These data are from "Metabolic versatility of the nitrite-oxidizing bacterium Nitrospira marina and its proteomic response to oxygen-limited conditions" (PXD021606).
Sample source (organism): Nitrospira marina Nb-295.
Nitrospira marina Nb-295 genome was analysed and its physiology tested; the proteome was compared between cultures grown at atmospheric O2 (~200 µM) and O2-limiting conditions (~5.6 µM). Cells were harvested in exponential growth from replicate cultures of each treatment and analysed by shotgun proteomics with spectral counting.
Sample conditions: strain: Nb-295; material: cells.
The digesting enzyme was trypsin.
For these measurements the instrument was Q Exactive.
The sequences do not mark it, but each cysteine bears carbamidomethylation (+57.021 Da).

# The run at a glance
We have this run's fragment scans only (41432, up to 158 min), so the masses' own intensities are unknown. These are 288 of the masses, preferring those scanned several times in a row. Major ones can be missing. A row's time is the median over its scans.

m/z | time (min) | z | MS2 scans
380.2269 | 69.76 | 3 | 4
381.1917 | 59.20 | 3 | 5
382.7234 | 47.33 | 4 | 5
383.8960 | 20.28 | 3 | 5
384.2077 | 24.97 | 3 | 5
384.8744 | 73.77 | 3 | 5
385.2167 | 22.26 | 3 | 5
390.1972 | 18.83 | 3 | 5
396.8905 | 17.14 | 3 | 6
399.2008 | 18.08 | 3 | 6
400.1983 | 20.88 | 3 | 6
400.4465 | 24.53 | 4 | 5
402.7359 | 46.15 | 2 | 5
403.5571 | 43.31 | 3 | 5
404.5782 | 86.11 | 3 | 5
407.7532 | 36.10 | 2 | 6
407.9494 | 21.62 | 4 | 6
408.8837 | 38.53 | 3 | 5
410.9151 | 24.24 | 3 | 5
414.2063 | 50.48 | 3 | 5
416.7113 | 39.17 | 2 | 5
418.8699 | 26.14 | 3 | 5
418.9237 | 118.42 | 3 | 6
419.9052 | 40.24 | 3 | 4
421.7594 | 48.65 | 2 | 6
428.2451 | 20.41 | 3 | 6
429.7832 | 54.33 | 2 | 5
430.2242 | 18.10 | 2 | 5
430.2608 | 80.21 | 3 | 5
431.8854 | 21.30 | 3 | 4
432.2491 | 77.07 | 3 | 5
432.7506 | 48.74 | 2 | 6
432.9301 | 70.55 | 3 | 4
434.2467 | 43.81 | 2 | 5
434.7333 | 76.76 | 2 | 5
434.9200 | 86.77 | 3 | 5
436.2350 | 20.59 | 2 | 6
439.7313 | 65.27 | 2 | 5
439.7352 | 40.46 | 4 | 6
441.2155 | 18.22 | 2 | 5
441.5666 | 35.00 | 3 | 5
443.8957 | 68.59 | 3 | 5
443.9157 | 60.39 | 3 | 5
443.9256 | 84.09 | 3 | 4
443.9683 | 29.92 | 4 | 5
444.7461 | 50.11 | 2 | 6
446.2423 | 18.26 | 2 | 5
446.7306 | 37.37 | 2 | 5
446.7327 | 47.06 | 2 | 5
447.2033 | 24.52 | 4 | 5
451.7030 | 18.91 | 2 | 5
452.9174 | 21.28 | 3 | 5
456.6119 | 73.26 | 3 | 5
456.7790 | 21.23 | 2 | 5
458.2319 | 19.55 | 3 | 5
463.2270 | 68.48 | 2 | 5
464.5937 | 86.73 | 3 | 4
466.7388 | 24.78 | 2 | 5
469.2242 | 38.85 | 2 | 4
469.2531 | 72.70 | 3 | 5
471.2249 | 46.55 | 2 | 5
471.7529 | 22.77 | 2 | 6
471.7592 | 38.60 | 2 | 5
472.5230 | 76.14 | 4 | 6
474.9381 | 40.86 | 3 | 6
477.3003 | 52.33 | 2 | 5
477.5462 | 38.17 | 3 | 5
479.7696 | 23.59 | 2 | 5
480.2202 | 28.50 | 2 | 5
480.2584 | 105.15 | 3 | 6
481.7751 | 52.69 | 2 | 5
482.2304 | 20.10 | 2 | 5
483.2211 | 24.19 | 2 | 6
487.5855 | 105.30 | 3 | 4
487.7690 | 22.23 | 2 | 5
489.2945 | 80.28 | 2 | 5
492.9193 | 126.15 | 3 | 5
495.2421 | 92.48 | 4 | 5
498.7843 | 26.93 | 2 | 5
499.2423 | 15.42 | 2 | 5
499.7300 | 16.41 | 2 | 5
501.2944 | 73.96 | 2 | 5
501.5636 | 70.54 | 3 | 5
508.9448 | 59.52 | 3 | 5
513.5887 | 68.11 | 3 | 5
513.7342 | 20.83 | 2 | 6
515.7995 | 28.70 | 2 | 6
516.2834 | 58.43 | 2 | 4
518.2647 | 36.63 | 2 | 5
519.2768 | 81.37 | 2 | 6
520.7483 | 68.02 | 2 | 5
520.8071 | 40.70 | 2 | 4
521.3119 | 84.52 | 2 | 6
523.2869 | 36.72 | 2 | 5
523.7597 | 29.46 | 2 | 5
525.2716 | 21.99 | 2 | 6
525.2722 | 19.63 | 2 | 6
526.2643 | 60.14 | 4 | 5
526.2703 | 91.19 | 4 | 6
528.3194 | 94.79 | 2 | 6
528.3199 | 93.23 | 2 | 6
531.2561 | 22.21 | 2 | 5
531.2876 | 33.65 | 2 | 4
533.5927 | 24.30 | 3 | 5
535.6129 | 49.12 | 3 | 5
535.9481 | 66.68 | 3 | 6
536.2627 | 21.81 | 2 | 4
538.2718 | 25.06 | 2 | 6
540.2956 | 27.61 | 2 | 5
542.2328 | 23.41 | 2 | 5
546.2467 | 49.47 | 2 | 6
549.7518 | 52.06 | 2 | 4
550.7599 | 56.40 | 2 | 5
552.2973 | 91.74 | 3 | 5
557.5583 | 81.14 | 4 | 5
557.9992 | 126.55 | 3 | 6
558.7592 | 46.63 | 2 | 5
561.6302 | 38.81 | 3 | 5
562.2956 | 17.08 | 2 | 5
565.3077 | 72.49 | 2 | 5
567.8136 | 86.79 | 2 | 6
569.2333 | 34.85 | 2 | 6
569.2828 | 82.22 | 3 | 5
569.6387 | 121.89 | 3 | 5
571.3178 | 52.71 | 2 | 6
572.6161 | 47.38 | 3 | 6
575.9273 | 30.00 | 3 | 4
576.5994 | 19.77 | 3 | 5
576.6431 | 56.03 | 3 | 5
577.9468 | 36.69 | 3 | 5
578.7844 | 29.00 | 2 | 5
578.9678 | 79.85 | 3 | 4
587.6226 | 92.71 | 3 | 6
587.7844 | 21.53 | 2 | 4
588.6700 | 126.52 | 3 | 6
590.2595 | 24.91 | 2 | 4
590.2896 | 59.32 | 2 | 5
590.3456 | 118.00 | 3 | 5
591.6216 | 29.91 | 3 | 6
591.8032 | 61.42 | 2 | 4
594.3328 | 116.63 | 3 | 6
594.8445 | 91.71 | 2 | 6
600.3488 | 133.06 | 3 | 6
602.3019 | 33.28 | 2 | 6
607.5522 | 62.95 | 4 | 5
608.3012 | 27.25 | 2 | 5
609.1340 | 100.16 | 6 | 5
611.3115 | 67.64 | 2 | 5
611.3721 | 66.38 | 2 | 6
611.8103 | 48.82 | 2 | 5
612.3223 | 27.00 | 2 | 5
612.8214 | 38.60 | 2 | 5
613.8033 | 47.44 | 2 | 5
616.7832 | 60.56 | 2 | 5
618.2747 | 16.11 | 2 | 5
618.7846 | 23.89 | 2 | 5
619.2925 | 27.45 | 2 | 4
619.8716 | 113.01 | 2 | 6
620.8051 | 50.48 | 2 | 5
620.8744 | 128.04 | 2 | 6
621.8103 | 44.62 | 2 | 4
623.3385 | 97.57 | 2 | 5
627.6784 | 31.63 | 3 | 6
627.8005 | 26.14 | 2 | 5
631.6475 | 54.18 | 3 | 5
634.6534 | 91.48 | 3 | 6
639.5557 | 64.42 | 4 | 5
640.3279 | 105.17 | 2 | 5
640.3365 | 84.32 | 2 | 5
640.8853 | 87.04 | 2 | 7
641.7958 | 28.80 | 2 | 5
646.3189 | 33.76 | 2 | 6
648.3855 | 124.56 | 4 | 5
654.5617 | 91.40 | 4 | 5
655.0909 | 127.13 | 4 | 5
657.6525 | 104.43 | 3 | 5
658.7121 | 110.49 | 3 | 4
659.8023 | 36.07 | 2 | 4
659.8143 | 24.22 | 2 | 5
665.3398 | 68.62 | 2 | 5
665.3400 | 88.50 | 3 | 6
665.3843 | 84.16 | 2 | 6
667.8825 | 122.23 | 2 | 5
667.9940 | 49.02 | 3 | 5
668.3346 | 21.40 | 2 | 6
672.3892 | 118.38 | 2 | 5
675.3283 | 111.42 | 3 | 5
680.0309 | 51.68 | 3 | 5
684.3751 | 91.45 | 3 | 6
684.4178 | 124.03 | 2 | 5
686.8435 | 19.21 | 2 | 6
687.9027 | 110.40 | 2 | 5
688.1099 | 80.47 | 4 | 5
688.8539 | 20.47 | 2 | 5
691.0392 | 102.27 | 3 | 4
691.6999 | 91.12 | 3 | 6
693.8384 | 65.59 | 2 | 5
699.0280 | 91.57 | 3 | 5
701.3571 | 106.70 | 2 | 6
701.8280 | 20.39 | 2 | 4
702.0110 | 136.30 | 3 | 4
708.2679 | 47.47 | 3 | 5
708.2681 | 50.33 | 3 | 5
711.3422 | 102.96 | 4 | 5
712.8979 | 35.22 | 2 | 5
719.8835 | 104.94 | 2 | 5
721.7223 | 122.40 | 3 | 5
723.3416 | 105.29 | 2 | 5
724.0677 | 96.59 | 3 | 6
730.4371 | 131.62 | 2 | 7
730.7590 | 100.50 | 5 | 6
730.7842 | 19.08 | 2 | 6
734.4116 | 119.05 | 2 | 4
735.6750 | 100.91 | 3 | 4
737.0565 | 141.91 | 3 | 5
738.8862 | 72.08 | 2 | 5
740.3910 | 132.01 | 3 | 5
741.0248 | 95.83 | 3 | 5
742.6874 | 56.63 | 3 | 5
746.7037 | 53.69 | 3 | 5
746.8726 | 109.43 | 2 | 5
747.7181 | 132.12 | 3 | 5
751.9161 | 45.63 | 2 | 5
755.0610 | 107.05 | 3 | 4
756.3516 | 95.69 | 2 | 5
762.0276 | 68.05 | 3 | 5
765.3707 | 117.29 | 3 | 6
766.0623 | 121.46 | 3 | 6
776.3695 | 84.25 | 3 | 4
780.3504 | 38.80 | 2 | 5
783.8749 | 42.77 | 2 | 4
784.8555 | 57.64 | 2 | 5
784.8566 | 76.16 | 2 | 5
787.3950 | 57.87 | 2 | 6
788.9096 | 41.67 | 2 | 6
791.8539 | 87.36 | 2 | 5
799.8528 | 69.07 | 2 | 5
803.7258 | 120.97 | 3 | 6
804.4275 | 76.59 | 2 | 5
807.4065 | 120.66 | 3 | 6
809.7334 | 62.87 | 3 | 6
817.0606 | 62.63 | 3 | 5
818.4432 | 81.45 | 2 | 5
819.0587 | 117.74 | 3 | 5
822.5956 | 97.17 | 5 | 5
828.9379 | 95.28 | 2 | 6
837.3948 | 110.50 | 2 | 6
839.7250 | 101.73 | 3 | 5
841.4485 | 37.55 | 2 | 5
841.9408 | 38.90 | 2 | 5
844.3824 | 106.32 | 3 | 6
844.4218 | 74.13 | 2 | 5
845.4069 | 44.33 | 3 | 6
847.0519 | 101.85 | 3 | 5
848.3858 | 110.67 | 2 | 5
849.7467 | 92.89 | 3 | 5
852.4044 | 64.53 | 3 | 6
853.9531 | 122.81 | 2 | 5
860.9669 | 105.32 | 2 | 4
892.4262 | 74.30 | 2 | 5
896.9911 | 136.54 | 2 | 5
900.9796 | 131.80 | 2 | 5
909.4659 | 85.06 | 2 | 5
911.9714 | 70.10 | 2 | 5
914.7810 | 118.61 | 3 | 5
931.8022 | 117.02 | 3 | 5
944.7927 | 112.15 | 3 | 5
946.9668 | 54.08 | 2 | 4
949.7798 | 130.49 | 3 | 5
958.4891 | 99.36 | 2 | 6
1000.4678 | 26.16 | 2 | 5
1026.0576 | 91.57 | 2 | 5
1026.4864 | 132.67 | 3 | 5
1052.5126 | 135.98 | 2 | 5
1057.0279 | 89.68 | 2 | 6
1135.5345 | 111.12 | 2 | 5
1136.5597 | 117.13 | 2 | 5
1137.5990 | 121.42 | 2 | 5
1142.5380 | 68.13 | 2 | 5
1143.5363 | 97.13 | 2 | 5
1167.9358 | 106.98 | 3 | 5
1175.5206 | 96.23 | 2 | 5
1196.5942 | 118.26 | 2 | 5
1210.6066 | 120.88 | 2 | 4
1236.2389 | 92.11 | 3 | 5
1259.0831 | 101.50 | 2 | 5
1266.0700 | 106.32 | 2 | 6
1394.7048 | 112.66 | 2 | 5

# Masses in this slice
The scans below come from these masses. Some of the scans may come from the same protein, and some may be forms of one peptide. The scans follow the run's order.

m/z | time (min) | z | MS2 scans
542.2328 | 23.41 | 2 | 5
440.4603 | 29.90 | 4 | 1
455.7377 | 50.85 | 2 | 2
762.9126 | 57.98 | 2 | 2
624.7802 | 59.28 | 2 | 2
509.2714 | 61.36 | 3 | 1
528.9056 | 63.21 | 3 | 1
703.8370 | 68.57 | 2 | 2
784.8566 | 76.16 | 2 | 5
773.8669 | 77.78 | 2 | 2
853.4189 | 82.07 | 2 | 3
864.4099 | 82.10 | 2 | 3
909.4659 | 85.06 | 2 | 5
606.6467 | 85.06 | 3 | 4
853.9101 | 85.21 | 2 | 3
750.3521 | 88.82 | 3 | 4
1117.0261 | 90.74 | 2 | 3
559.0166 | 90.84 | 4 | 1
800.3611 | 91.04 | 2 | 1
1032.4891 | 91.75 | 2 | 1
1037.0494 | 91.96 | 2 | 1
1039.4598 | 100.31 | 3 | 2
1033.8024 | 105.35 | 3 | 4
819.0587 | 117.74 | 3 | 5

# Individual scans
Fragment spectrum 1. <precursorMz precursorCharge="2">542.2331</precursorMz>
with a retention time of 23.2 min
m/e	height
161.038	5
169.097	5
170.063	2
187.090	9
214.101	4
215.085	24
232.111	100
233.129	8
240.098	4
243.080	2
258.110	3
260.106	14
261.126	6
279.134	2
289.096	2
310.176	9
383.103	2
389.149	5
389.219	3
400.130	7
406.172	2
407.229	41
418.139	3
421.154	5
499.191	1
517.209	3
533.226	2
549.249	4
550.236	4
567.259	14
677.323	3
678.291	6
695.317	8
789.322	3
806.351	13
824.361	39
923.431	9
Fragment assignments: {"310.18": "y2", "407.23": "y3", "567.26": "y4", "695.32": "y5", "824.36": "y6", "923.43": "y7", "260.11": "b2", "389.15": "b3", "517.21": "b4", "389.22": "y3-H2O", "549.25": "y4-H2O", "550.24": "y4-NH3", "678.29": "y5-NH3", "806.35": "y6-H2O", "232.11": "a2", "533.23": "precursor-H2O++", "233.13": "internal PY-CO", "240.10": "internal EQ-H2O", "258.11": "internal EQ", "261.13": "internal PY", "289.10": "internal QC", "400.13": "internal EQC-H2O", "418.14": "internal EQC", "421.15": "internal CPY"}
Potential peptides:
1. CVEQCPYK, near certain, 99%
Source protein: Nitrite oxidoreductase beta subunit (nxrB, U6BKS5, Nitrospira marina)

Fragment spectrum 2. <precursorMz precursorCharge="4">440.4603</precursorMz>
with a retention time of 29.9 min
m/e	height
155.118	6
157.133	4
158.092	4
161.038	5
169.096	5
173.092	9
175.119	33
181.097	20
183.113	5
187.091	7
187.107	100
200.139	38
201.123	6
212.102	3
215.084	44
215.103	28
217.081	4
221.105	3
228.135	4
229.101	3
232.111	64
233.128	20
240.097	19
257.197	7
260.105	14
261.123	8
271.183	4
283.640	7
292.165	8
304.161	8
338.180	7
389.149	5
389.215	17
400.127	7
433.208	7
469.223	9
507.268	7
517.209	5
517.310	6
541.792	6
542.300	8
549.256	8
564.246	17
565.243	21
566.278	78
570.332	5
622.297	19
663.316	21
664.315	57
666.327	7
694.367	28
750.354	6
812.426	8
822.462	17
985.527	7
Compared with scan 1, this peptide measures about 675.36 Da heavier. Recurring here: scan 1's b2, b3 and b4. Shifted by that mass: that scan's y2 to 985.53 (y7 here).
Fragment assignments: {"175.12": "y1", "338.18": "y2", "469.22": "y3", "566.28": "y4", "283.64": "y4++", "694.37": "y5", "822.46": "y6", "985.53": "y7", "541.79": "y8++", "750.35": "y11++", "260.11": "b2", "389.15": "b3", "517.21": "b4", "158.09": "y1-NH3", "232.11": "a2", "389.22": "internal PYK", "517.31": "internal PYKK"}
Potential peptides:
1. CVEQCPYKKPMYR, near certain, 99%
Source protein: Nitrite oxidoreductase beta subunit (nxrB, U6BKS5, Nitrospira marina)

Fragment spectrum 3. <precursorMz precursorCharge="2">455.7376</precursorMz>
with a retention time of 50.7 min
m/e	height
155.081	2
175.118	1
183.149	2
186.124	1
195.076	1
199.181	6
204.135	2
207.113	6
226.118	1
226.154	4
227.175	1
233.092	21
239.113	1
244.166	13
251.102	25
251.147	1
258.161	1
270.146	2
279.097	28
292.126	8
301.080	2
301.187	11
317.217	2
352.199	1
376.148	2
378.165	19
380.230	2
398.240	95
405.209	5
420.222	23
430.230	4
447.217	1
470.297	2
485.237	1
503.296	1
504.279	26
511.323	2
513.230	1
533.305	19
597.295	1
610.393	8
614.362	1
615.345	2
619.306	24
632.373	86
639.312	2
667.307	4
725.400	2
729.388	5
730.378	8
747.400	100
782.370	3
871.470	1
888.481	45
Fragment assignments: {"244.17": "y2", "301.19": "y3", "398.24": "y4", "511.32": "y5", "610.39": "y6", "747.40": "y7", "301.08": "b2", "513.23": "b4", "667.31": "b6", "226.15": "y2-H2O", "380.23": "y4-H2O", "729.39": "y7-H2O", "730.38": "y7-NH3", "485.24": "a4", "639.31": "a6"}
Potential peptides:
1. YDVIPGPK and a sodium ion in place of a proton (+21.982 Da), position not fixed by the fragments, very likely, 90%
Source protein: Nitrite oxidoreductase beta subunit (nxrB, U6BKS5, Nitrospira marina)

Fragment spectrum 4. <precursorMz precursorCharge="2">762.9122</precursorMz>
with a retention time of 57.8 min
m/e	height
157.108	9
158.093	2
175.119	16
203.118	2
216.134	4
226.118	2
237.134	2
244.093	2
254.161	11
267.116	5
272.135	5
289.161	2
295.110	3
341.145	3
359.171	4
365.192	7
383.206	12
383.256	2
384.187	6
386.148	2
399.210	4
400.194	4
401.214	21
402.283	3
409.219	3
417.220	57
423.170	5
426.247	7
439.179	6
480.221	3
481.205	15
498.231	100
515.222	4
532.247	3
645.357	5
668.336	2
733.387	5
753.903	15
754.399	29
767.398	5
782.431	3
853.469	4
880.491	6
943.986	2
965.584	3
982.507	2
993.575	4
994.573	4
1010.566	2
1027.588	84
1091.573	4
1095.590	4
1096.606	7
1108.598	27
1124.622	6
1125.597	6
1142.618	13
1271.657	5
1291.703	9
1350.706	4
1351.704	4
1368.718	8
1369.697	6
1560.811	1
Fragment assignments: {"175.12": "y1", "289.16": "y2", "417.22": "y3", "532.25": "y4", "1027.59": "y9", "1142.62": "y10", "1271.66": "y11", "1368.72": "y12", "254.16": "b2", "383.21": "b3", "498.23": "b4", "668.34": "b6", "767.40": "b7", "880.49": "b8", "993.58": "b9", "1108.60": "b10", "1350.71": "b12", "157.11": "y1-H2O", "158.09": "y1-NH3", "272.14": "y2-NH3", "399.21": "y3-H2O", "400.19": "y3-NH3", "515.22": "y4-NH3", "1010.57": "y9-NH3", "1125.60": "y10-NH3", "237.13": "b2-NH3", "365.19": "b3-H2O", "480.22": "b4-H2O", "481.21": "b4-NH3", "1091.57": "b10-NH3", "965.58": "a9", "753.90": "precursor-H2O++", "754.40": "precursor-NH3++", "244.09": "internal DQ", "994.57": "b9 M+1", "1351.70": "b12 M+1"}
Potential peptides:
1. RPEDGIVLIDQNR, near certain, 99%
Source protein: Nitrite oxidoreductase beta subunit (nxrB, U6BKS5, Nitrospira marina)

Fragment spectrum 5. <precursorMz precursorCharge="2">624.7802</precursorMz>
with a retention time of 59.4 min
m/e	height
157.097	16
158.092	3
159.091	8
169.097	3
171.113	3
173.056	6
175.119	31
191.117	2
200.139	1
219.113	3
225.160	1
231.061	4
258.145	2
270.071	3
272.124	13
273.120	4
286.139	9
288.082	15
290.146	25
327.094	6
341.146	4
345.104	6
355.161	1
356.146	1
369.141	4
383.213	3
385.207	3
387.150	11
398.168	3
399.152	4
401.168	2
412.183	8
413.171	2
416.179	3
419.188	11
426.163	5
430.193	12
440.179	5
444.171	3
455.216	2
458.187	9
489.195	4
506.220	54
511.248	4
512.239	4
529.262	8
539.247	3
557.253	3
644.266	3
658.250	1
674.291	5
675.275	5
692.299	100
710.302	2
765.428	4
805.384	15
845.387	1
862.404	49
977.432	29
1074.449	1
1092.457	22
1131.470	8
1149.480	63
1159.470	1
Fragment assignments: {"175.12": "y1", "290.15": "y2", "419.19": "y3", "506.22": "y4", "692.30": "y5", "805.38": "y6", "862.40": "y7", "977.43": "y8", "1092.46": "y9", "1149.48": "y10", "157.10": "b2", "272.12": "b3", "387.15": "b4", "444.17": "b5", "557.25": "b6", "158.09": "y1-NH3", "273.12": "y2-NH3", "489.20": "y4-NH3", "674.29": "y5-H2O", "675.28": "y5-NH3", "1131.47": "y10-H2O", "369.14": "b4-H2O", "426.16": "b5-H2O", "539.25": "b6-H2O", "416.18": "a5", "529.26": "a6", "171.11": "internal GL", "173.06": "internal GD", "231.06": "internal DD", "286.14": "internal DGL", "288.08": "internal GDD", "345.10": "internal GDDG", "401.17": "internal DDGL", "159.09": "imm(W)"}
Potential peptides:
1. VGDDGLWSEDR, near certain, 99%
Source protein: Nitrite oxidoreductase beta subunit (nxrB, U6BKS5, Nitrospira marina)

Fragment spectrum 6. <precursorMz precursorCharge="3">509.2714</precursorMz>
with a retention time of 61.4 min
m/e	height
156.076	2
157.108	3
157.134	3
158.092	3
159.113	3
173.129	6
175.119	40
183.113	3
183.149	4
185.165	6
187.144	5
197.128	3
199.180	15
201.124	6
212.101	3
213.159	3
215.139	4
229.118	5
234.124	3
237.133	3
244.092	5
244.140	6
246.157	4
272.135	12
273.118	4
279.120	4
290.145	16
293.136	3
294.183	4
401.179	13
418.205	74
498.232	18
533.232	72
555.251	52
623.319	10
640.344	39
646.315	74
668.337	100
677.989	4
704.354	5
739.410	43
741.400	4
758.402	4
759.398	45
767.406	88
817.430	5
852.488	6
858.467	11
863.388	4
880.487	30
Relative to scan 4, the neutral mass is about 0.98 Da heavier. The peaks in common include scan 4's b4, b6, b7, b8 and y1. Moved by the same mass: that scan's y2 to 290.15, y3 to 418.21, y4 to 533.23.
Fragment assignments: {"175.12": "y1", "290.15": "y2", "418.21": "y3", "533.23": "y4", "646.32": "y5", "759.40": "y6", "858.47": "y7", "498.23": "b4", "555.25": "b5", "668.34": "b6", "767.41": "b7", "880.49": "b8", "157.11": "y1-H2O", "158.09": "y1-NH3", "272.14": "y2-H2O", "273.12": "y2-NH3", "401.18": "y3-NH3", "237.13": "b2-NH3", "640.34": "a6", "739.41": "a7", "852.49": "a8", "185.17": "internal IV-CO", "201.12": "internal ID-CO", "213.16": "internal IV", "229.12": "internal ID", "244.09": "internal DQ"}
Potential peptides:
1. RPEDGIVLIDQN[+0.9840]R, near certain, 99%
Source protein: Nitrite oxidoreductase beta subunit (nxrB, U6BKS5, Nitrospira marina)

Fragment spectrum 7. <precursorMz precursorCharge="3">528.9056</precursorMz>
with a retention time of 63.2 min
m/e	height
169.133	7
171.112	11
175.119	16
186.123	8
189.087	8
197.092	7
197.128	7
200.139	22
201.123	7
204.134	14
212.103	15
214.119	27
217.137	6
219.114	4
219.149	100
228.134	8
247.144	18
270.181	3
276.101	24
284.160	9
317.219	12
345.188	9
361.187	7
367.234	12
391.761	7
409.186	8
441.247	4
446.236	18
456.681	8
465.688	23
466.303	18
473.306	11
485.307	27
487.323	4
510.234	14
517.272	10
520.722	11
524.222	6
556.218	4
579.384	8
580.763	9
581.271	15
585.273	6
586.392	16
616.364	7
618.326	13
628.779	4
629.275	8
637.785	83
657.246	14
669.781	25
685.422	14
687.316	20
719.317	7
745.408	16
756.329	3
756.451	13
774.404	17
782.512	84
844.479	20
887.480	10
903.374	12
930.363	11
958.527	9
Fragment assignments: {"175.12": "y1", "409.19": "y3", "510.23": "y4", "581.27": "y5", "556.22": "y9++", "669.78": "y11++", "719.32": "y12++", "247.14": "b2", "361.19": "b3", "345.19": "y3-CH4SO", "446.24": "y4-CH4SO", "517.27": "y5-CH4SO", "930.36": "y8-H2O", "465.69": "y8-H2O++", "524.22": "y9-CH4SO++", "637.79": "y11-CH4SO++", "687.32": "y12-CH4SO++", "219.15": "a2"}
Potential peptides:
1. FVNIYEDTATSM[+15.9949]R plus a sodium ion in place of a proton (+21.982 Da), site not determined, very likely, 90%
Source protein: Nitrite oxidoreductase beta subunit (nxrB, U6BKS5, Nitrospira marina)

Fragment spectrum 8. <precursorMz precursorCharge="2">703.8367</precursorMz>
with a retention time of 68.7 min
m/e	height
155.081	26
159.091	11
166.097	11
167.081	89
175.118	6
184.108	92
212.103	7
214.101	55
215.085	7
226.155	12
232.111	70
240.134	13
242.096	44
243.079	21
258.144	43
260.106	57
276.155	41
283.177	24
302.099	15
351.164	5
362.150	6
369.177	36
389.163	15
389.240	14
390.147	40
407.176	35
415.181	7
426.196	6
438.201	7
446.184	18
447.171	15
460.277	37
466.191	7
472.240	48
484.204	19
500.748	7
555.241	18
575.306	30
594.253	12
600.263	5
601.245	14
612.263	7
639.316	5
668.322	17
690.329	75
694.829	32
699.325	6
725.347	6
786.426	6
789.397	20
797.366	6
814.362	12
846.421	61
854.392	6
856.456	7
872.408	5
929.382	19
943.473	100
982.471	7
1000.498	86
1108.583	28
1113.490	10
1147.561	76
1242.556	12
Fragment assignments: {"276.16": "y2", "389.24": "y3", "460.28": "y4", "575.31": "y5", "690.33": "y6", "789.40": "y7", "846.42": "y8", "943.47": "y9", "472.24": "y9++", "1000.50": "y10", "500.75": "y10++", "1147.56": "y11", "260.11": "b2", "407.18": "b3", "258.14": "y2-H2O", "242.10": "b2-H2O", "243.08": "b2-NH3", "389.16": "b3-H2O", "390.15": "b3-NH3", "446.18": "b4-H2O", "447.17": "b4-NH3", "600.26": "b6-H2O", "601.25": "b6-NH3", "699.33": "b7-H2O", "814.36": "b8-H2O", "929.38": "b9-H2O", "1242.56": "b12-H2O", "232.11": "a2", "694.83": "precursor-H2O++", "155.08": "internal GP", "212.10": "internal GPG", "302.10": "internal DN[+0.9840]A", "369.18": "internal PGVD", "415.18": "internal DN[+0.9840]AI", "484.20": "internal PGVDN[+0.9840]", "555.24": "internal PGVDN[+0.9840]A"}
Potential peptides:
1. QMFGPGVDN[+0.9840]AIEK, near certain, 99%
Source protein: Nitrite oxidoreductase beta subunit (nxrB, U6BKS5, Nitrospira marina)

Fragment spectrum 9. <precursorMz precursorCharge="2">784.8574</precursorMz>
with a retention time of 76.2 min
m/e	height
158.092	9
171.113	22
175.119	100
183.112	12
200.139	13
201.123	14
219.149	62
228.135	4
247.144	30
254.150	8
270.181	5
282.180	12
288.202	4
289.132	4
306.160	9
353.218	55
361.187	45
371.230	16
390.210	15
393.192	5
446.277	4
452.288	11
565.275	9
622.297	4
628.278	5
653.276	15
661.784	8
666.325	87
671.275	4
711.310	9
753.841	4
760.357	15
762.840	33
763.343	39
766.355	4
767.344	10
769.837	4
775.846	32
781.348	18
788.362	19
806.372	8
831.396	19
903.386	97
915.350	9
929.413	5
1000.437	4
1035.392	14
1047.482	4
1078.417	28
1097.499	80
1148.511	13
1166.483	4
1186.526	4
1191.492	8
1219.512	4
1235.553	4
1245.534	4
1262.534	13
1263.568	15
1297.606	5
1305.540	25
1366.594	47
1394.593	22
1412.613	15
Compared with scan 7, this peptide measures about 15.99 Da lighter. Shared peaks include scan 7's b2, b3 and y1. Moved by the same mass, divided by the ion's charge: that scan's y3 to 393.19, y5 to 565.28, y11++ to 661.78.
Fragment assignments: {"175.12": "y1", "306.16": "y2", "393.19": "y3", "565.28": "y5", "666.33": "y6", "781.35": "y7", "661.78": "y11++", "247.14": "b2", "361.19": "b3", "788.36": "b6", "903.39": "b7", "1394.59": "b12", "158.09": "y1-NH3", "289.13": "y2-NH3", "763.34": "y7-H2O", "915.35": "y8-NH3", "1078.42": "y9-NH3", "1191.49": "y10-NH3", "1305.54": "y11-NH3", "653.28": "y11-NH3++", "1245.53": "b11-H2O", "219.15": "a2", "1366.59": "a12", "775.85": "precursor-H2O++", "200.14": "internal NI-CO", "228.14": "internal NI"}
Potential peptides:
1. FVNIYEDTATSMR and a sodium ion in place of a proton (+21.982 Da), position not fixed by the fragments, very likely, 90%
Source protein: Nitrite oxidoreductase beta subunit (nxrB, U6BKS5, Nitrospira marina)

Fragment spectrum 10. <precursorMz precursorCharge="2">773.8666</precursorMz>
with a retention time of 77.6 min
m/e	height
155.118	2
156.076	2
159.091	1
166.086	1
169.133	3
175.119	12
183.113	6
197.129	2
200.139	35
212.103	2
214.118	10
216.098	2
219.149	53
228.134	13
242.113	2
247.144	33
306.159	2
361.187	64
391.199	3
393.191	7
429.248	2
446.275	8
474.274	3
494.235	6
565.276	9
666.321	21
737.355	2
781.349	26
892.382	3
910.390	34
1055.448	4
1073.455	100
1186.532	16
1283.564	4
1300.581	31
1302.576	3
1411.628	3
Compared with scan 9, this peptide measures about 21.98 Da lighter. The peaks in common include scan 9's b2, b3, y1, y2, y3, y5, y6 and y7.
Fragment assignments: {"175.12": "y1", "306.16": "y2", "393.19": "y3", "494.24": "y4", "565.28": "y5", "666.32": "y6", "781.35": "y7", "910.39": "y8", "1073.46": "y9", "1186.53": "y10", "1300.58": "y11", "247.14": "b2", "361.19": "b3", "474.27": "b4", "892.38": "y8-H2O", "1055.45": "y9-H2O", "1283.56": "y11-NH3", "219.15": "a2", "446.28": "a4", "200.14": "internal NI-CO", "214.12": "internal VN", "228.13": "internal NI", "391.20": "internal NIY"}
Potential peptides:
1. FVNIYEDTATSMR, near certain, 99%
Source protein: Nitrite oxidoreductase beta subunit (nxrB, U6BKS5, Nitrospira marina)

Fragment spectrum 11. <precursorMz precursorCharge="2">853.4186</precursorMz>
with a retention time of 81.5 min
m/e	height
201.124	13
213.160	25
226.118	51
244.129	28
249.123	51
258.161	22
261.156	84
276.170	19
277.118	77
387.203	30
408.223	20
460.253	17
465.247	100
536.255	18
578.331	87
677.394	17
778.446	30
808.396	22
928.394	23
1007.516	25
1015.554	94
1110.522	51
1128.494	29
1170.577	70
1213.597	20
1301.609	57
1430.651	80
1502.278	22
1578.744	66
Fragment assignments: {"261.16": "y2", "408.22": "y3", "465.25": "y4", "578.33": "y5", "677.39": "y6", "778.45": "y7", "1007.52": "y9", "1170.58": "y10", "1301.61": "y11", "1430.65": "y12", "276.17": "b2", "536.26": "b4", "928.39": "b7", "1128.49": "b9", "244.13": "y2-NH3", "258.16": "b2-H2O", "387.20": "b3-H2O", "201.12": "internal TV", "213.16": "internal VL", "249.12": "internal FE-CO", "277.12": "internal FE"}
Potential peptides:
1. KFEMYNDTVLGFNK, near certain, 99%
Source protein: Nitrite oxidoreductase beta subunit (nxrB, U6BKS5, Nitrospira marina)

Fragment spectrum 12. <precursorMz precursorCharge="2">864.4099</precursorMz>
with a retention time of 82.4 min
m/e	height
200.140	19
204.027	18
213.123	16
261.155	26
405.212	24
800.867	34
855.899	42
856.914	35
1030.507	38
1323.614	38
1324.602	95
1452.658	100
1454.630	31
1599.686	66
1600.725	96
Fragment assignments: {"261.16": "y2", "1323.61": "y11", "1452.66": "y12", "1599.69": "y13", "405.21": "b3", "855.90": "precursor-NH3++"}
Potential peptides:
1. KFEMYNDTVLGFNK with a sodium ion in place of a proton (+21.982 Da); the site is not settled, toss-up, 40%
Source protein: Nitrite oxidoreductase beta subunit (nxrB, U6BKS5, Nitrospira marina), if the peptide is right

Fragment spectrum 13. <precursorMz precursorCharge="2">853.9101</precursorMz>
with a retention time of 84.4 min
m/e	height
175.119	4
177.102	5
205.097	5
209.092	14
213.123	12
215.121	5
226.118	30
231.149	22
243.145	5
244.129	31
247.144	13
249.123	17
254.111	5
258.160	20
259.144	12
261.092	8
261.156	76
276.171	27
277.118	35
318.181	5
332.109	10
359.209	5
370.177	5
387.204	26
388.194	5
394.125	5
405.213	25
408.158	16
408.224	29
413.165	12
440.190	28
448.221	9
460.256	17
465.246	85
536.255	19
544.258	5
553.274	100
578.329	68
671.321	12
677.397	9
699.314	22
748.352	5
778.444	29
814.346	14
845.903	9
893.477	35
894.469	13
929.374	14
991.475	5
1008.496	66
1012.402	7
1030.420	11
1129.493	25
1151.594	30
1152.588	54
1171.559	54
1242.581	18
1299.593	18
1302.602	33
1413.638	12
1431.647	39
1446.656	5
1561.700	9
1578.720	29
Compared with scan 11, the neutral mass is about 0.98 Da heavier. The peaks in common include that scan's b2, b4, y2, y3, y4, y5, y6 and y7. Moved by the same mass: that scan's b7 to 929.37, b9 to 1129.49, y9 to 1008.50, y10 to 1171.56, y11 to 1302.60.
Fragment assignments: {"261.16": "y2", "408.22": "y3", "465.25": "y4", "578.33": "y5", "677.40": "y6", "778.44": "y7", "893.48": "y8", "1008.50": "y9", "1171.56": "y10", "1302.60": "y11", "1431.65": "y12", "1578.72": "y13", "276.17": "b2", "405.21": "b3", "536.26": "b4", "699.31": "b5", "814.35": "b6", "929.37": "b7", "1030.42": "b8", "1129.49": "b9", "1242.58": "b10", "1299.59": "b11", "1446.66": "b12", "243.15": "y2-H2O", "244.13": "y2-NH3", "448.22": "y4-NH3", "991.48": "y9-NH3", "1413.64": "y12-H2O", "1561.70": "y13-NH3", "258.16": "b2-H2O", "259.14": "b2-NH3", "387.20": "b3-H2O", "1012.40": "b8-H2O", "671.32": "a5", "177.10": "internal GF-CO", "205.10": "internal GF", "249.12": "internal FE-CO", "261.09": "internal EM", "277.12": "internal FE", "318.18": "internal LGF", "332.11": "internal N[+0.9840]DT", "394.13": "internal YN[+0.9840]D", "408.16": "internal FEM"}
Potential peptides:
1. KFEMYN[+0.9840]DTVLGFNK, near certain, 99%
Source protein: Nitrite oxidoreductase beta subunit (nxrB, U6BKS5, Nitrospira marina)

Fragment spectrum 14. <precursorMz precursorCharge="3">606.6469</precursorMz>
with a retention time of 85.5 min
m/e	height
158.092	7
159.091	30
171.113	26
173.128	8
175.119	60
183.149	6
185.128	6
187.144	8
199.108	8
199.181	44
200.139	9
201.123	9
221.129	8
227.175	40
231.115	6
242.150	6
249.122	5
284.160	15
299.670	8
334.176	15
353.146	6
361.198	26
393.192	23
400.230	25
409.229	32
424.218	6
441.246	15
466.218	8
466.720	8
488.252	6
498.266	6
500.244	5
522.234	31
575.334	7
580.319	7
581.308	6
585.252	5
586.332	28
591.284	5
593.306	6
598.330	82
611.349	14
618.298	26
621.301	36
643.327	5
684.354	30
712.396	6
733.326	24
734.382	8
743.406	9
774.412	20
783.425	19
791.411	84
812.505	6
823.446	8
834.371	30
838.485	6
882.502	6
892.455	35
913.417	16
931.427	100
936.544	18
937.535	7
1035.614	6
Fragment assignments: {"175.12": "y1", "361.20": "y2", "618.30": "y4", "733.33": "y5", "834.37": "y6", "931.43": "y7", "466.22": "y7++", "171.11": "b2", "441.25": "b5", "611.35": "b7", "774.41": "b8", "158.09": "y1-NH3", "913.42": "y7-H2O", "424.22": "b5-NH3", "242.15": "internal AIG", "334.18": "internal IGY", "159.09": "imm(W)", "466.72": "y7++ M+1"}
Potential peptides:
1. IGQAAIGYIPTDQEWR, near certain, 98%
Source protein: Nitrite oxidoreductase beta subunit (nxrB, U6BKS5, Nitrospira marina)

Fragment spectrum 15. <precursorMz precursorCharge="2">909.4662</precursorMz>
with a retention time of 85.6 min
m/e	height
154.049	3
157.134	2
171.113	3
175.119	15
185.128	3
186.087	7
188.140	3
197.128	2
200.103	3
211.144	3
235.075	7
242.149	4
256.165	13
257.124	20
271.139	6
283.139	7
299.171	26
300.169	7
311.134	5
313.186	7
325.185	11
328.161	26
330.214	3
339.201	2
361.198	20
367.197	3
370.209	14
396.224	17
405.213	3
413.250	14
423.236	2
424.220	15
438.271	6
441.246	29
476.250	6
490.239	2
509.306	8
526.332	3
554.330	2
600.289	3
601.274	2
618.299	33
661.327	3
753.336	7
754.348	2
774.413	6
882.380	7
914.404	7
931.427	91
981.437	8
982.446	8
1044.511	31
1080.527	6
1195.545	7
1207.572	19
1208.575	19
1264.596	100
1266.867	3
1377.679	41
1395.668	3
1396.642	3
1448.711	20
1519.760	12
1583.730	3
The same neutral mass as scan 14, at another charge and at about the same time. Shared peaks include scan 14's b2, b5, b8, y1, y2, y4 and y7.
Fragment assignments: {"175.12": "y1", "361.20": "y2", "490.24": "y3", "618.30": "y4", "931.43": "y7", "1044.51": "y8", "1207.57": "y9", "1264.60": "y10", "1377.68": "y11", "1448.71": "y12", "1519.76": "y13", "171.11": "b2", "299.17": "b3", "370.21": "b4", "441.25": "b5", "554.33": "b6", "774.41": "b8", "600.29": "y4-H2O", "601.27": "y4-NH3", "914.40": "y7-NH3", "423.24": "b5-H2O", "424.22": "b5-NH3", "413.25": "a5", "526.33": "a6", "157.13": "internal AI-CO", "185.13": "internal AI", "186.09": "internal GQ", "200.10": "internal QA", "211.14": "internal IP", "242.15": "internal AIG", "256.17": "internal AAI", "257.12": "internal GQA", "271.14": "internal QAA", "313.19": "internal AAIG", "328.16": "internal GQAA", "405.21": "internal AIGY", "1208.58": "y9 M+1"}
Potential peptides:
1. IGQAAIGYIPTDQEWR, near certain, 99%
Source protein: Nitrite oxidoreductase beta subunit (nxrB, U6BKS5, Nitrospira marina)

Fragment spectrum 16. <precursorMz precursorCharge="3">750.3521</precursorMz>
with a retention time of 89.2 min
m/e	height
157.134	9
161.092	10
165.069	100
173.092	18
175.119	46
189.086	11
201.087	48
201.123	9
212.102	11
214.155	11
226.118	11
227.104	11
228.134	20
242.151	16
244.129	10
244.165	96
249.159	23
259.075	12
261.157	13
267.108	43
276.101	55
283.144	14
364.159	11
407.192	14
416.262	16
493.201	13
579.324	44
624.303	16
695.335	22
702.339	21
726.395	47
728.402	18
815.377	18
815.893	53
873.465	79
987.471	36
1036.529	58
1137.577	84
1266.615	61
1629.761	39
Fragment assignments: {"175.12": "y1", "416.26": "y3", "579.32": "y4", "726.40": "y5", "873.47": "y6", "1036.53": "y7", "1137.58": "y8", "1266.62": "y9", "702.34": "y10++", "1629.76": "y12", "815.38": "y12++", "987.47": "y16++", "276.10": "b2", "212.10": "b2-CH4SO", "259.08": "b2-NH3", "201.12": "internal SL", "214.16": "internal LQ-CO", "227.10": "internal PE", "242.15": "internal LQ", "267.11": "internal EH", "364.16": "internal PEH", "493.20": "internal PEHE"}
Potential peptides:
1. M[+15.9949]QGSSLPEHETYFFYLQR, near certain, 99%
Source protein: Nitrite oxidoreductase beta subunit (nxrB, U6BKS5, Nitrospira marina)

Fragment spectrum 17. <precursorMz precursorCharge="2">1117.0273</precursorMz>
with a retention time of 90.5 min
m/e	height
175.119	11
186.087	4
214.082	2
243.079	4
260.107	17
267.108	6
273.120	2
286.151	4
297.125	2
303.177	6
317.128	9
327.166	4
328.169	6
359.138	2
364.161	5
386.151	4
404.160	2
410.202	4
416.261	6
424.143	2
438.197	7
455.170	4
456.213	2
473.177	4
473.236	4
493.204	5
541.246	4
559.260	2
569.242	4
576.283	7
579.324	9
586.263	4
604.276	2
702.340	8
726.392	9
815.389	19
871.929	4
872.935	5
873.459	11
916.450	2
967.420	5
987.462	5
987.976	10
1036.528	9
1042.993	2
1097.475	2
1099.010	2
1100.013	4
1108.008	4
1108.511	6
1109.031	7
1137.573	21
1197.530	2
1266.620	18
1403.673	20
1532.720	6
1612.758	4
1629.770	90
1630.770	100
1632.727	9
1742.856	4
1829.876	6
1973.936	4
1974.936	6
Relative to scan 16, this peptide measures about 15.99 Da lighter. Recurring here: that scan's y6, y7, y8, y9, y10++, y12, y12++ and y16++. Shifted by that mass: scan 16's b2 to 260.11.
Fragment assignments: {"175.12": "y1", "303.18": "y2", "416.26": "y3", "579.32": "y4", "726.39": "y5", "873.46": "y6", "1036.53": "y7", "1137.57": "y8", "1266.62": "y9", "1403.67": "y10", "702.34": "y10++", "1532.72": "y11", "1629.77": "y12", "815.39": "y12++", "1742.86": "y13", "871.93": "y13++", "1829.88": "y14", "1973.94": "y16", "987.46": "y16++", "260.11": "b2", "317.13": "b3", "404.16": "b4", "604.28": "b6", "967.42": "b9", "1197.53": "b11", "286.15": "y2-NH3", "1612.76": "y12-NH3", "1042.99": "y17-NH3++", "243.08": "b2-NH3", "386.15": "b4-H2O", "473.18": "b5-H2O", "586.26": "b6-H2O", "576.28": "a6", "1108.01": "precursor-H2O++", "1108.51": "precursor-NH3++", "186.09": "internal QG", "267.11": "internal EH", "273.12": "internal QGS", "364.16": "internal PEH", "493.20": "internal PEHE", "1630.77": "y12 M+1", "1974.94": "y16 M+1"}
Potential peptides:
1. MQGSSLPEHETYFFYLQR, near certain, 99%
Source protein: Nitrite oxidoreductase beta subunit (nxrB, U6BKS5, Nitrospira marina)

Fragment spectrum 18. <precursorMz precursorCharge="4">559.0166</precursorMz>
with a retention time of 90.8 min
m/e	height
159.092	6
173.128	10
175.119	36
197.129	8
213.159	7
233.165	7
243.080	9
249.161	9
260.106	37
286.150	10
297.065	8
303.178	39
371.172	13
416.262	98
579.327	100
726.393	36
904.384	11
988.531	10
The same neutral mass as scan 17, in a different charge state and at about the same time. Recurring here: that scan's b2, y1, y2, y3, y4 and y5.
Fragment assignments: {"175.12": "y1", "303.18": "y2", "416.26": "y3", "579.33": "y4", "726.39": "y5", "260.11": "b2", "286.15": "y2-NH3", "243.08": "b2-NH3"}
Potential peptides:
1. MQGSSLPEHETYFFYLQR, very likely, 90%
Source protein: Nitrite oxidoreductase beta subunit (nxrB, U6BKS5, Nitrospira marina)

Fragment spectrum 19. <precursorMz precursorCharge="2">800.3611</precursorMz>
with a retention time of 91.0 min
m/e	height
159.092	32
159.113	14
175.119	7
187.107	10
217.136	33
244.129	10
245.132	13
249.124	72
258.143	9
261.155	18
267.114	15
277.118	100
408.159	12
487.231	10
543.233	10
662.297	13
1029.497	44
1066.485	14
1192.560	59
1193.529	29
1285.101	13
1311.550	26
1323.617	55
Fragment assignments: {"261.16": "y2", "1029.50": "y9", "1192.56": "y10", "1323.62": "y11", "662.30": "y11++", "277.12": "b2", "408.16": "b3", "244.13": "y2-NH3", "249.12": "a2"}
Potential peptides:
1. FEMYNDTVLGFNK + a sodium ion in place of a proton (+21.982 Da) (site open), toss-up, 40%
Source protein: Nitrite oxidoreductase beta subunit (nxrB, U6BKS5, Nitrospira marina), if the peptide is right

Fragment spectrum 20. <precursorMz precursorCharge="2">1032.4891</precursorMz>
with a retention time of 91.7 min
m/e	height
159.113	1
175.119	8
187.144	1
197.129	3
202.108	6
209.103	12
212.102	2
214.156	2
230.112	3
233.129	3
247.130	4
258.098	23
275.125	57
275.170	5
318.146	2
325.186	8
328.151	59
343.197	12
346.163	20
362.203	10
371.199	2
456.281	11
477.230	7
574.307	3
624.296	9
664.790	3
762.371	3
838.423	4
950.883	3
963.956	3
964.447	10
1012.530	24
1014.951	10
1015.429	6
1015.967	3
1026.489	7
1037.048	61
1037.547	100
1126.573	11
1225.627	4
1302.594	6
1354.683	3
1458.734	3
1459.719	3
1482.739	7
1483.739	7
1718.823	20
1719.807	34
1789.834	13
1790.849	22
Fragment assignments: {"275.17": "y3", "362.20": "y4", "477.23": "y5", "624.30": "y6", "838.42": "y8", "1026.49": "y10", "1302.59": "y12", "1718.82": "y16", "963.96": "y18++", "275.13": "b2", "346.16": "b3", "762.37": "b7", "1789.83": "b16", "328.15": "b3-H2O", "247.13": "a2", "318.15": "internal PYG", "1790.85": "b16 M+1"}
Potential peptides:
1. HHAPYGVFEGMTIFDSGAK, near certain, 99%
Source protein: a variant or close relative of Nitrite oxidoreductase beta subunit (nxrB, U6BKS5, Nitrospira marina)

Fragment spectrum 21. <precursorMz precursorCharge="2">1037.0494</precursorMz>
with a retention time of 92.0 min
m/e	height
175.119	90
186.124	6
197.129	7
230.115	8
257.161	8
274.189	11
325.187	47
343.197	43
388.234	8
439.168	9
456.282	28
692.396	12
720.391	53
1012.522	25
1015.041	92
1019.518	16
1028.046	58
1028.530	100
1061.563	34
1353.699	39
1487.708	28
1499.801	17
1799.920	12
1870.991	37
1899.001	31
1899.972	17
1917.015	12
Fragment assignments: {"175.12": "y1", "274.19": "y2", "388.23": "y3", "1012.52": "y9", "1353.70": "y12", "343.20": "b3", "456.28": "b4", "720.39": "b6", "1061.56": "b9", "1499.80": "b14", "1799.92": "b16", "1899.00": "b17", "257.16": "y2-NH3", "1487.71": "y13-NH3", "197.13": "b2-H2O", "325.19": "b3-H2O", "692.40": "a6", "1870.99": "a17", "1028.05": "precursor-H2O++", "1028.53": "precursor-NH3++", "230.12": "internal TQ"}
Potential peptides:
1. ITQLIEQVNPGGQVWNVR plus a sodium ion in place of a proton (+21.982 Da), site not determined, toss-up, 40%
Source protein: Nitrite oxidoreductase beta subunit (nxrB, U6BKS5, Nitrospira marina), if the peptide is right

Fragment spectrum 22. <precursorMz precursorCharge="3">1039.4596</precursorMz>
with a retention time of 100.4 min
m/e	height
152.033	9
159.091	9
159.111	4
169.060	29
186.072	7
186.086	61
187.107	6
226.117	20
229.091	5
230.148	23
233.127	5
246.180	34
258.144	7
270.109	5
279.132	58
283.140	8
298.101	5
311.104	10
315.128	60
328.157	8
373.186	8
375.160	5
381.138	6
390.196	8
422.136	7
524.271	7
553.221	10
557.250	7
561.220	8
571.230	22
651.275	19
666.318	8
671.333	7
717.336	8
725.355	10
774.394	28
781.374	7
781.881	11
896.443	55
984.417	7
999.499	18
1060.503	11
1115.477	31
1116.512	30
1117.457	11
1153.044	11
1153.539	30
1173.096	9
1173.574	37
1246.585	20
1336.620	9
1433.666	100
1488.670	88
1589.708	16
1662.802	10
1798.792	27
Fragment assignments: {"246.18": "y2", "524.27": "y4", "671.33": "y5", "896.44": "y7", "1116.51": "y9", "1173.57": "y10", "1336.62": "y11", "1433.67": "y12", "717.34": "y12++", "781.37": "y13++", "1662.80": "y14", "1060.50": "y18++", "1153.54": "y19++", "1246.59": "y20++", "186.09": "b2", "315.13": "b3", "169.06": "b2-NH3", "298.10": "b3-NH3", "226.12": "internal PQ", "230.15": "internal TK", "311.10": "internal YM[+15.9949]", "373.19": "internal PQF", "651.28": "internal PQFYD", "159.09": "imm(W)", "781.88": "y13++ M+1"}
Potential peptides:
1. GQEYM[+15.9949]WWNN[+0.9840]VETKPYGGYPQFYDVK, toss-up, 50%
2. GQEYM[+15.9949]WWN[+0.9840]NVETKPYGGYPQFYDVK, toss-up, 45%
The fragments leave the site open.
Source protein: Nitrite oxidoreductase beta subunit (nxrB, U6BKS5, Nitrospira marina)

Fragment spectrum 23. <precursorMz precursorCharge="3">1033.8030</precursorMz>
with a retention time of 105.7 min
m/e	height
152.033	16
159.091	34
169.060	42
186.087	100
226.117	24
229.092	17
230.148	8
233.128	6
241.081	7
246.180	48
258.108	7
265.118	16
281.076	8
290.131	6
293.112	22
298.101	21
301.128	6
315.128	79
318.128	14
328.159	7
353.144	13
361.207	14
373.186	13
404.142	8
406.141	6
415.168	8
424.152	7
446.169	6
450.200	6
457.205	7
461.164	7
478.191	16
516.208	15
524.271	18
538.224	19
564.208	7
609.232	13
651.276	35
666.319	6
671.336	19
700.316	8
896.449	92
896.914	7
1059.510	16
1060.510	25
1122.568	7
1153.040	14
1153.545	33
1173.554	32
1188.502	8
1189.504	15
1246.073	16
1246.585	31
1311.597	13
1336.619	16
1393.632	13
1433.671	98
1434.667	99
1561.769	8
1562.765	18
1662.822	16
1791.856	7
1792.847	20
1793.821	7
Fragment assignments: {"246.18": "y2", "361.21": "y3", "524.27": "y4", "671.34": "y5", "896.45": "y7", "1059.51": "y8", "1173.55": "y10", "1336.62": "y11", "1433.67": "y12", "1561.77": "y13", "1662.82": "y14", "1791.86": "y15", "1153.04": "y19++", "1246.07": "y20++", "1311.60": "y21++", "186.09": "b2", "315.13": "b3", "478.19": "b4", "609.23": "b5", "169.06": "b2-NH3", "298.10": "b3-NH3", "461.16": "b4-NH3", "450.20": "a4", "226.12": "internal PQ", "229.09": "internal NN", "230.15": "internal TK", "258.11": "internal QE", "265.12": "internal EY-CO", "290.13": "internal MW-CO", "293.11": "internal EY", "301.13": "internal WN", "318.13": "internal MW", "328.16": "internal NNV", "373.19": "internal PQF", "406.14": "internal EYM-H2O", "415.17": "internal WNN", "424.15": "internal EYM", "457.21": "internal NNVE", "538.22": "internal PYGGY", "651.28": "internal PQFYD", "159.09": "imm(W)", "1153.55": "y19++ M+1", "1246.59": "y20++ M+1", "1434.67": "y12 M+1"}
Potential peptides:
1. GQEYMWWNNVETKPYGGYPQFYDVK, near certain, 99%
Source protein: Nitrite oxidoreductase beta subunit (nxrB, U6BKS5, Nitrospira marina)

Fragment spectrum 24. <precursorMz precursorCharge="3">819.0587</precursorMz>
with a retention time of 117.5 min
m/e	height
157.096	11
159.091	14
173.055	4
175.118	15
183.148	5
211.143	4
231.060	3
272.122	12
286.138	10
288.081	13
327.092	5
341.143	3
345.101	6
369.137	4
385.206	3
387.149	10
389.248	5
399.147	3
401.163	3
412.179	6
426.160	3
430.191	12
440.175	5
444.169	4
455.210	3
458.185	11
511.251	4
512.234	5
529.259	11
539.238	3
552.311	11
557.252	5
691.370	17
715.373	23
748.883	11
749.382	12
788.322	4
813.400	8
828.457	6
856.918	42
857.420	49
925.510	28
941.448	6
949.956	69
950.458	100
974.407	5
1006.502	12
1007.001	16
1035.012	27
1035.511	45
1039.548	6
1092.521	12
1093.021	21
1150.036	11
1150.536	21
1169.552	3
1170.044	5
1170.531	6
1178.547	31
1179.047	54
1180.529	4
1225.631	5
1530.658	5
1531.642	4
Relative to scan 5, the neutral mass is about 1206.61 Da heavier. The peaks in common include that scan's b2, b3, b4, b5, b6 and y1.
Fragment assignments: {"175.12": "y1", "389.25": "y3", "552.31": "y4", "715.37": "y5", "828.46": "y6", "925.51": "y7", "1039.55": "y8", "1225.63": "y9", "691.37": "y10++", "748.88": "y11++", "813.40": "y12++", "856.92": "y13++", "949.96": "y14++", "1006.50": "y15++", "1035.01": "y16++", "1092.52": "y17++", "1150.04": "y18++", "1178.55": "y19++", "157.10": "b2", "272.12": "b3", "387.15": "b4", "444.17": "b5", "557.25": "b6", "1530.66": "b13", "941.45": "y14-NH3++", "1169.55": "y19-H2O++", "369.14": "b4-H2O", "426.16": "b5-H2O", "539.24": "b6-H2O", "529.26": "a6", "173.06": "internal GD", "183.15": "internal PL-CO", "211.14": "internal PL", "231.06": "internal DD", "286.14": "internal DGL", "288.08": "internal GDD", "345.10": "internal GDDG", "401.16": "internal DDGL", "159.09": "imm(W)", "749.38": "y11++ M+1", "857.42": "y13++ M+1", "950.46": "y14++ M+1", "1007.00": "y15++ M+1", "1035.51": "y16++ M+1", "1093.02": "y17++ M+1", "1150.54": "y18++ M+1", "1170.04": "y19-H2O++ M+1", "1179.05": "y19++ M+1"}
Potential peptides:
1. VGDDGLWSEDRWNPLYYTIR, very likely, 90%
Source protein: Nitrite oxidoreductase beta subunit (nxrB, U6BKS5, Nitrospira marina)

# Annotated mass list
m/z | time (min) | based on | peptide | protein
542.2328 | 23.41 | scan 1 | CVEQCPYK | nxrB
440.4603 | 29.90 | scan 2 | CVEQCPYKKPMYR | nxrB
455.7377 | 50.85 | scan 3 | YDVIPGPK with a sodium ion in place of a proton (+21.982 Da) (unlocalised) | nxrB
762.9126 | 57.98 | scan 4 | RPEDGIVLIDQNR | nxrB
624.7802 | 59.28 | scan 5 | VGDDGLWSEDR | nxrB
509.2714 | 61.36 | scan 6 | RPEDGIVLIDQN[+0.9840]R | nxrB
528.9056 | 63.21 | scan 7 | FVNIYEDTATSM[+15.9949]R + a sodium ion in place of a proton (+21.982 Da) (site open) | nxrB
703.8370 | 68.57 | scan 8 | QMFGPGVDN[+0.9840]AIEK | nxrB
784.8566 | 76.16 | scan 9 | FVNIYEDTATSMR plus a sodium ion in place of a proton (+21.982 Da), site not determined | nxrB
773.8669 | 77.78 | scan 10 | FVNIYEDTATSMR | nxrB
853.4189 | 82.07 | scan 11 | KFEMYNDTVLGFNK | nxrB
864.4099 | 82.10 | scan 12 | KFEMYNDTVLGFNK, carrying a sodium ion in place of a proton (+21.982 Da) at an undetermined site (only a guess) | nxrB, if the peptide is right
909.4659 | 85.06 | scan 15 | IGQAAIGYIPTDQEWR | nxrB
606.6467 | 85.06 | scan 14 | IGQAAIGYIPTDQEWR | nxrB
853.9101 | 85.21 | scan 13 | KFEMYN[+0.9840]DTVLGFNK | nxrB
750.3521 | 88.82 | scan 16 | M[+15.9949]QGSSLPEHETYFFYLQR | nxrB
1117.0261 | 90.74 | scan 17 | MQGSSLPEHETYFFYLQR | nxrB
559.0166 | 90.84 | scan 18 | MQGSSLPEHETYFFYLQR | nxrB
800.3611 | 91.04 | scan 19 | FEMYNDTVLGFNK with a sodium ion in place of a proton (+21.982 Da); the site is not settled (only a guess) | nxrB, if the peptide is right
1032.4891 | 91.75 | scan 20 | HHAPYGVFEGMTIFDSGAK | a variant or close relative of nxrB
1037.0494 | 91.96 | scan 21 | ITQLIEQVNPGGQVWNVR with a sodium ion in place of a proton (+21.982 Da) (unlocalised) (only a guess) | nxrB, if the peptide is right
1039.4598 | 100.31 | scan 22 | GQEYM[+15.9949]WWNN[+0.9840]VETKPYGGYPQFYDVK (site uncertain) | nxrB
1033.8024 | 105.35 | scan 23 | GQEYMWWNNVETKPYGGYPQFYDVK | nxrB
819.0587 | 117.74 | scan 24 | VGDDGLWSEDRWNPLYYTIR | nxrB

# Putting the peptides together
- Scans 1, 2, 3, 4, 5, 6, 7, 8, 9, 10, 11, 13, 14, 15, 16, 17, 18, 20, 22, 23 and 24: 13 peptides of Nitrite oxidoreductase beta subunit (nxrB, U6BKS5, Nitrospira marina) or of its close relatives. Scans 12, 19 and 21 may belong here too.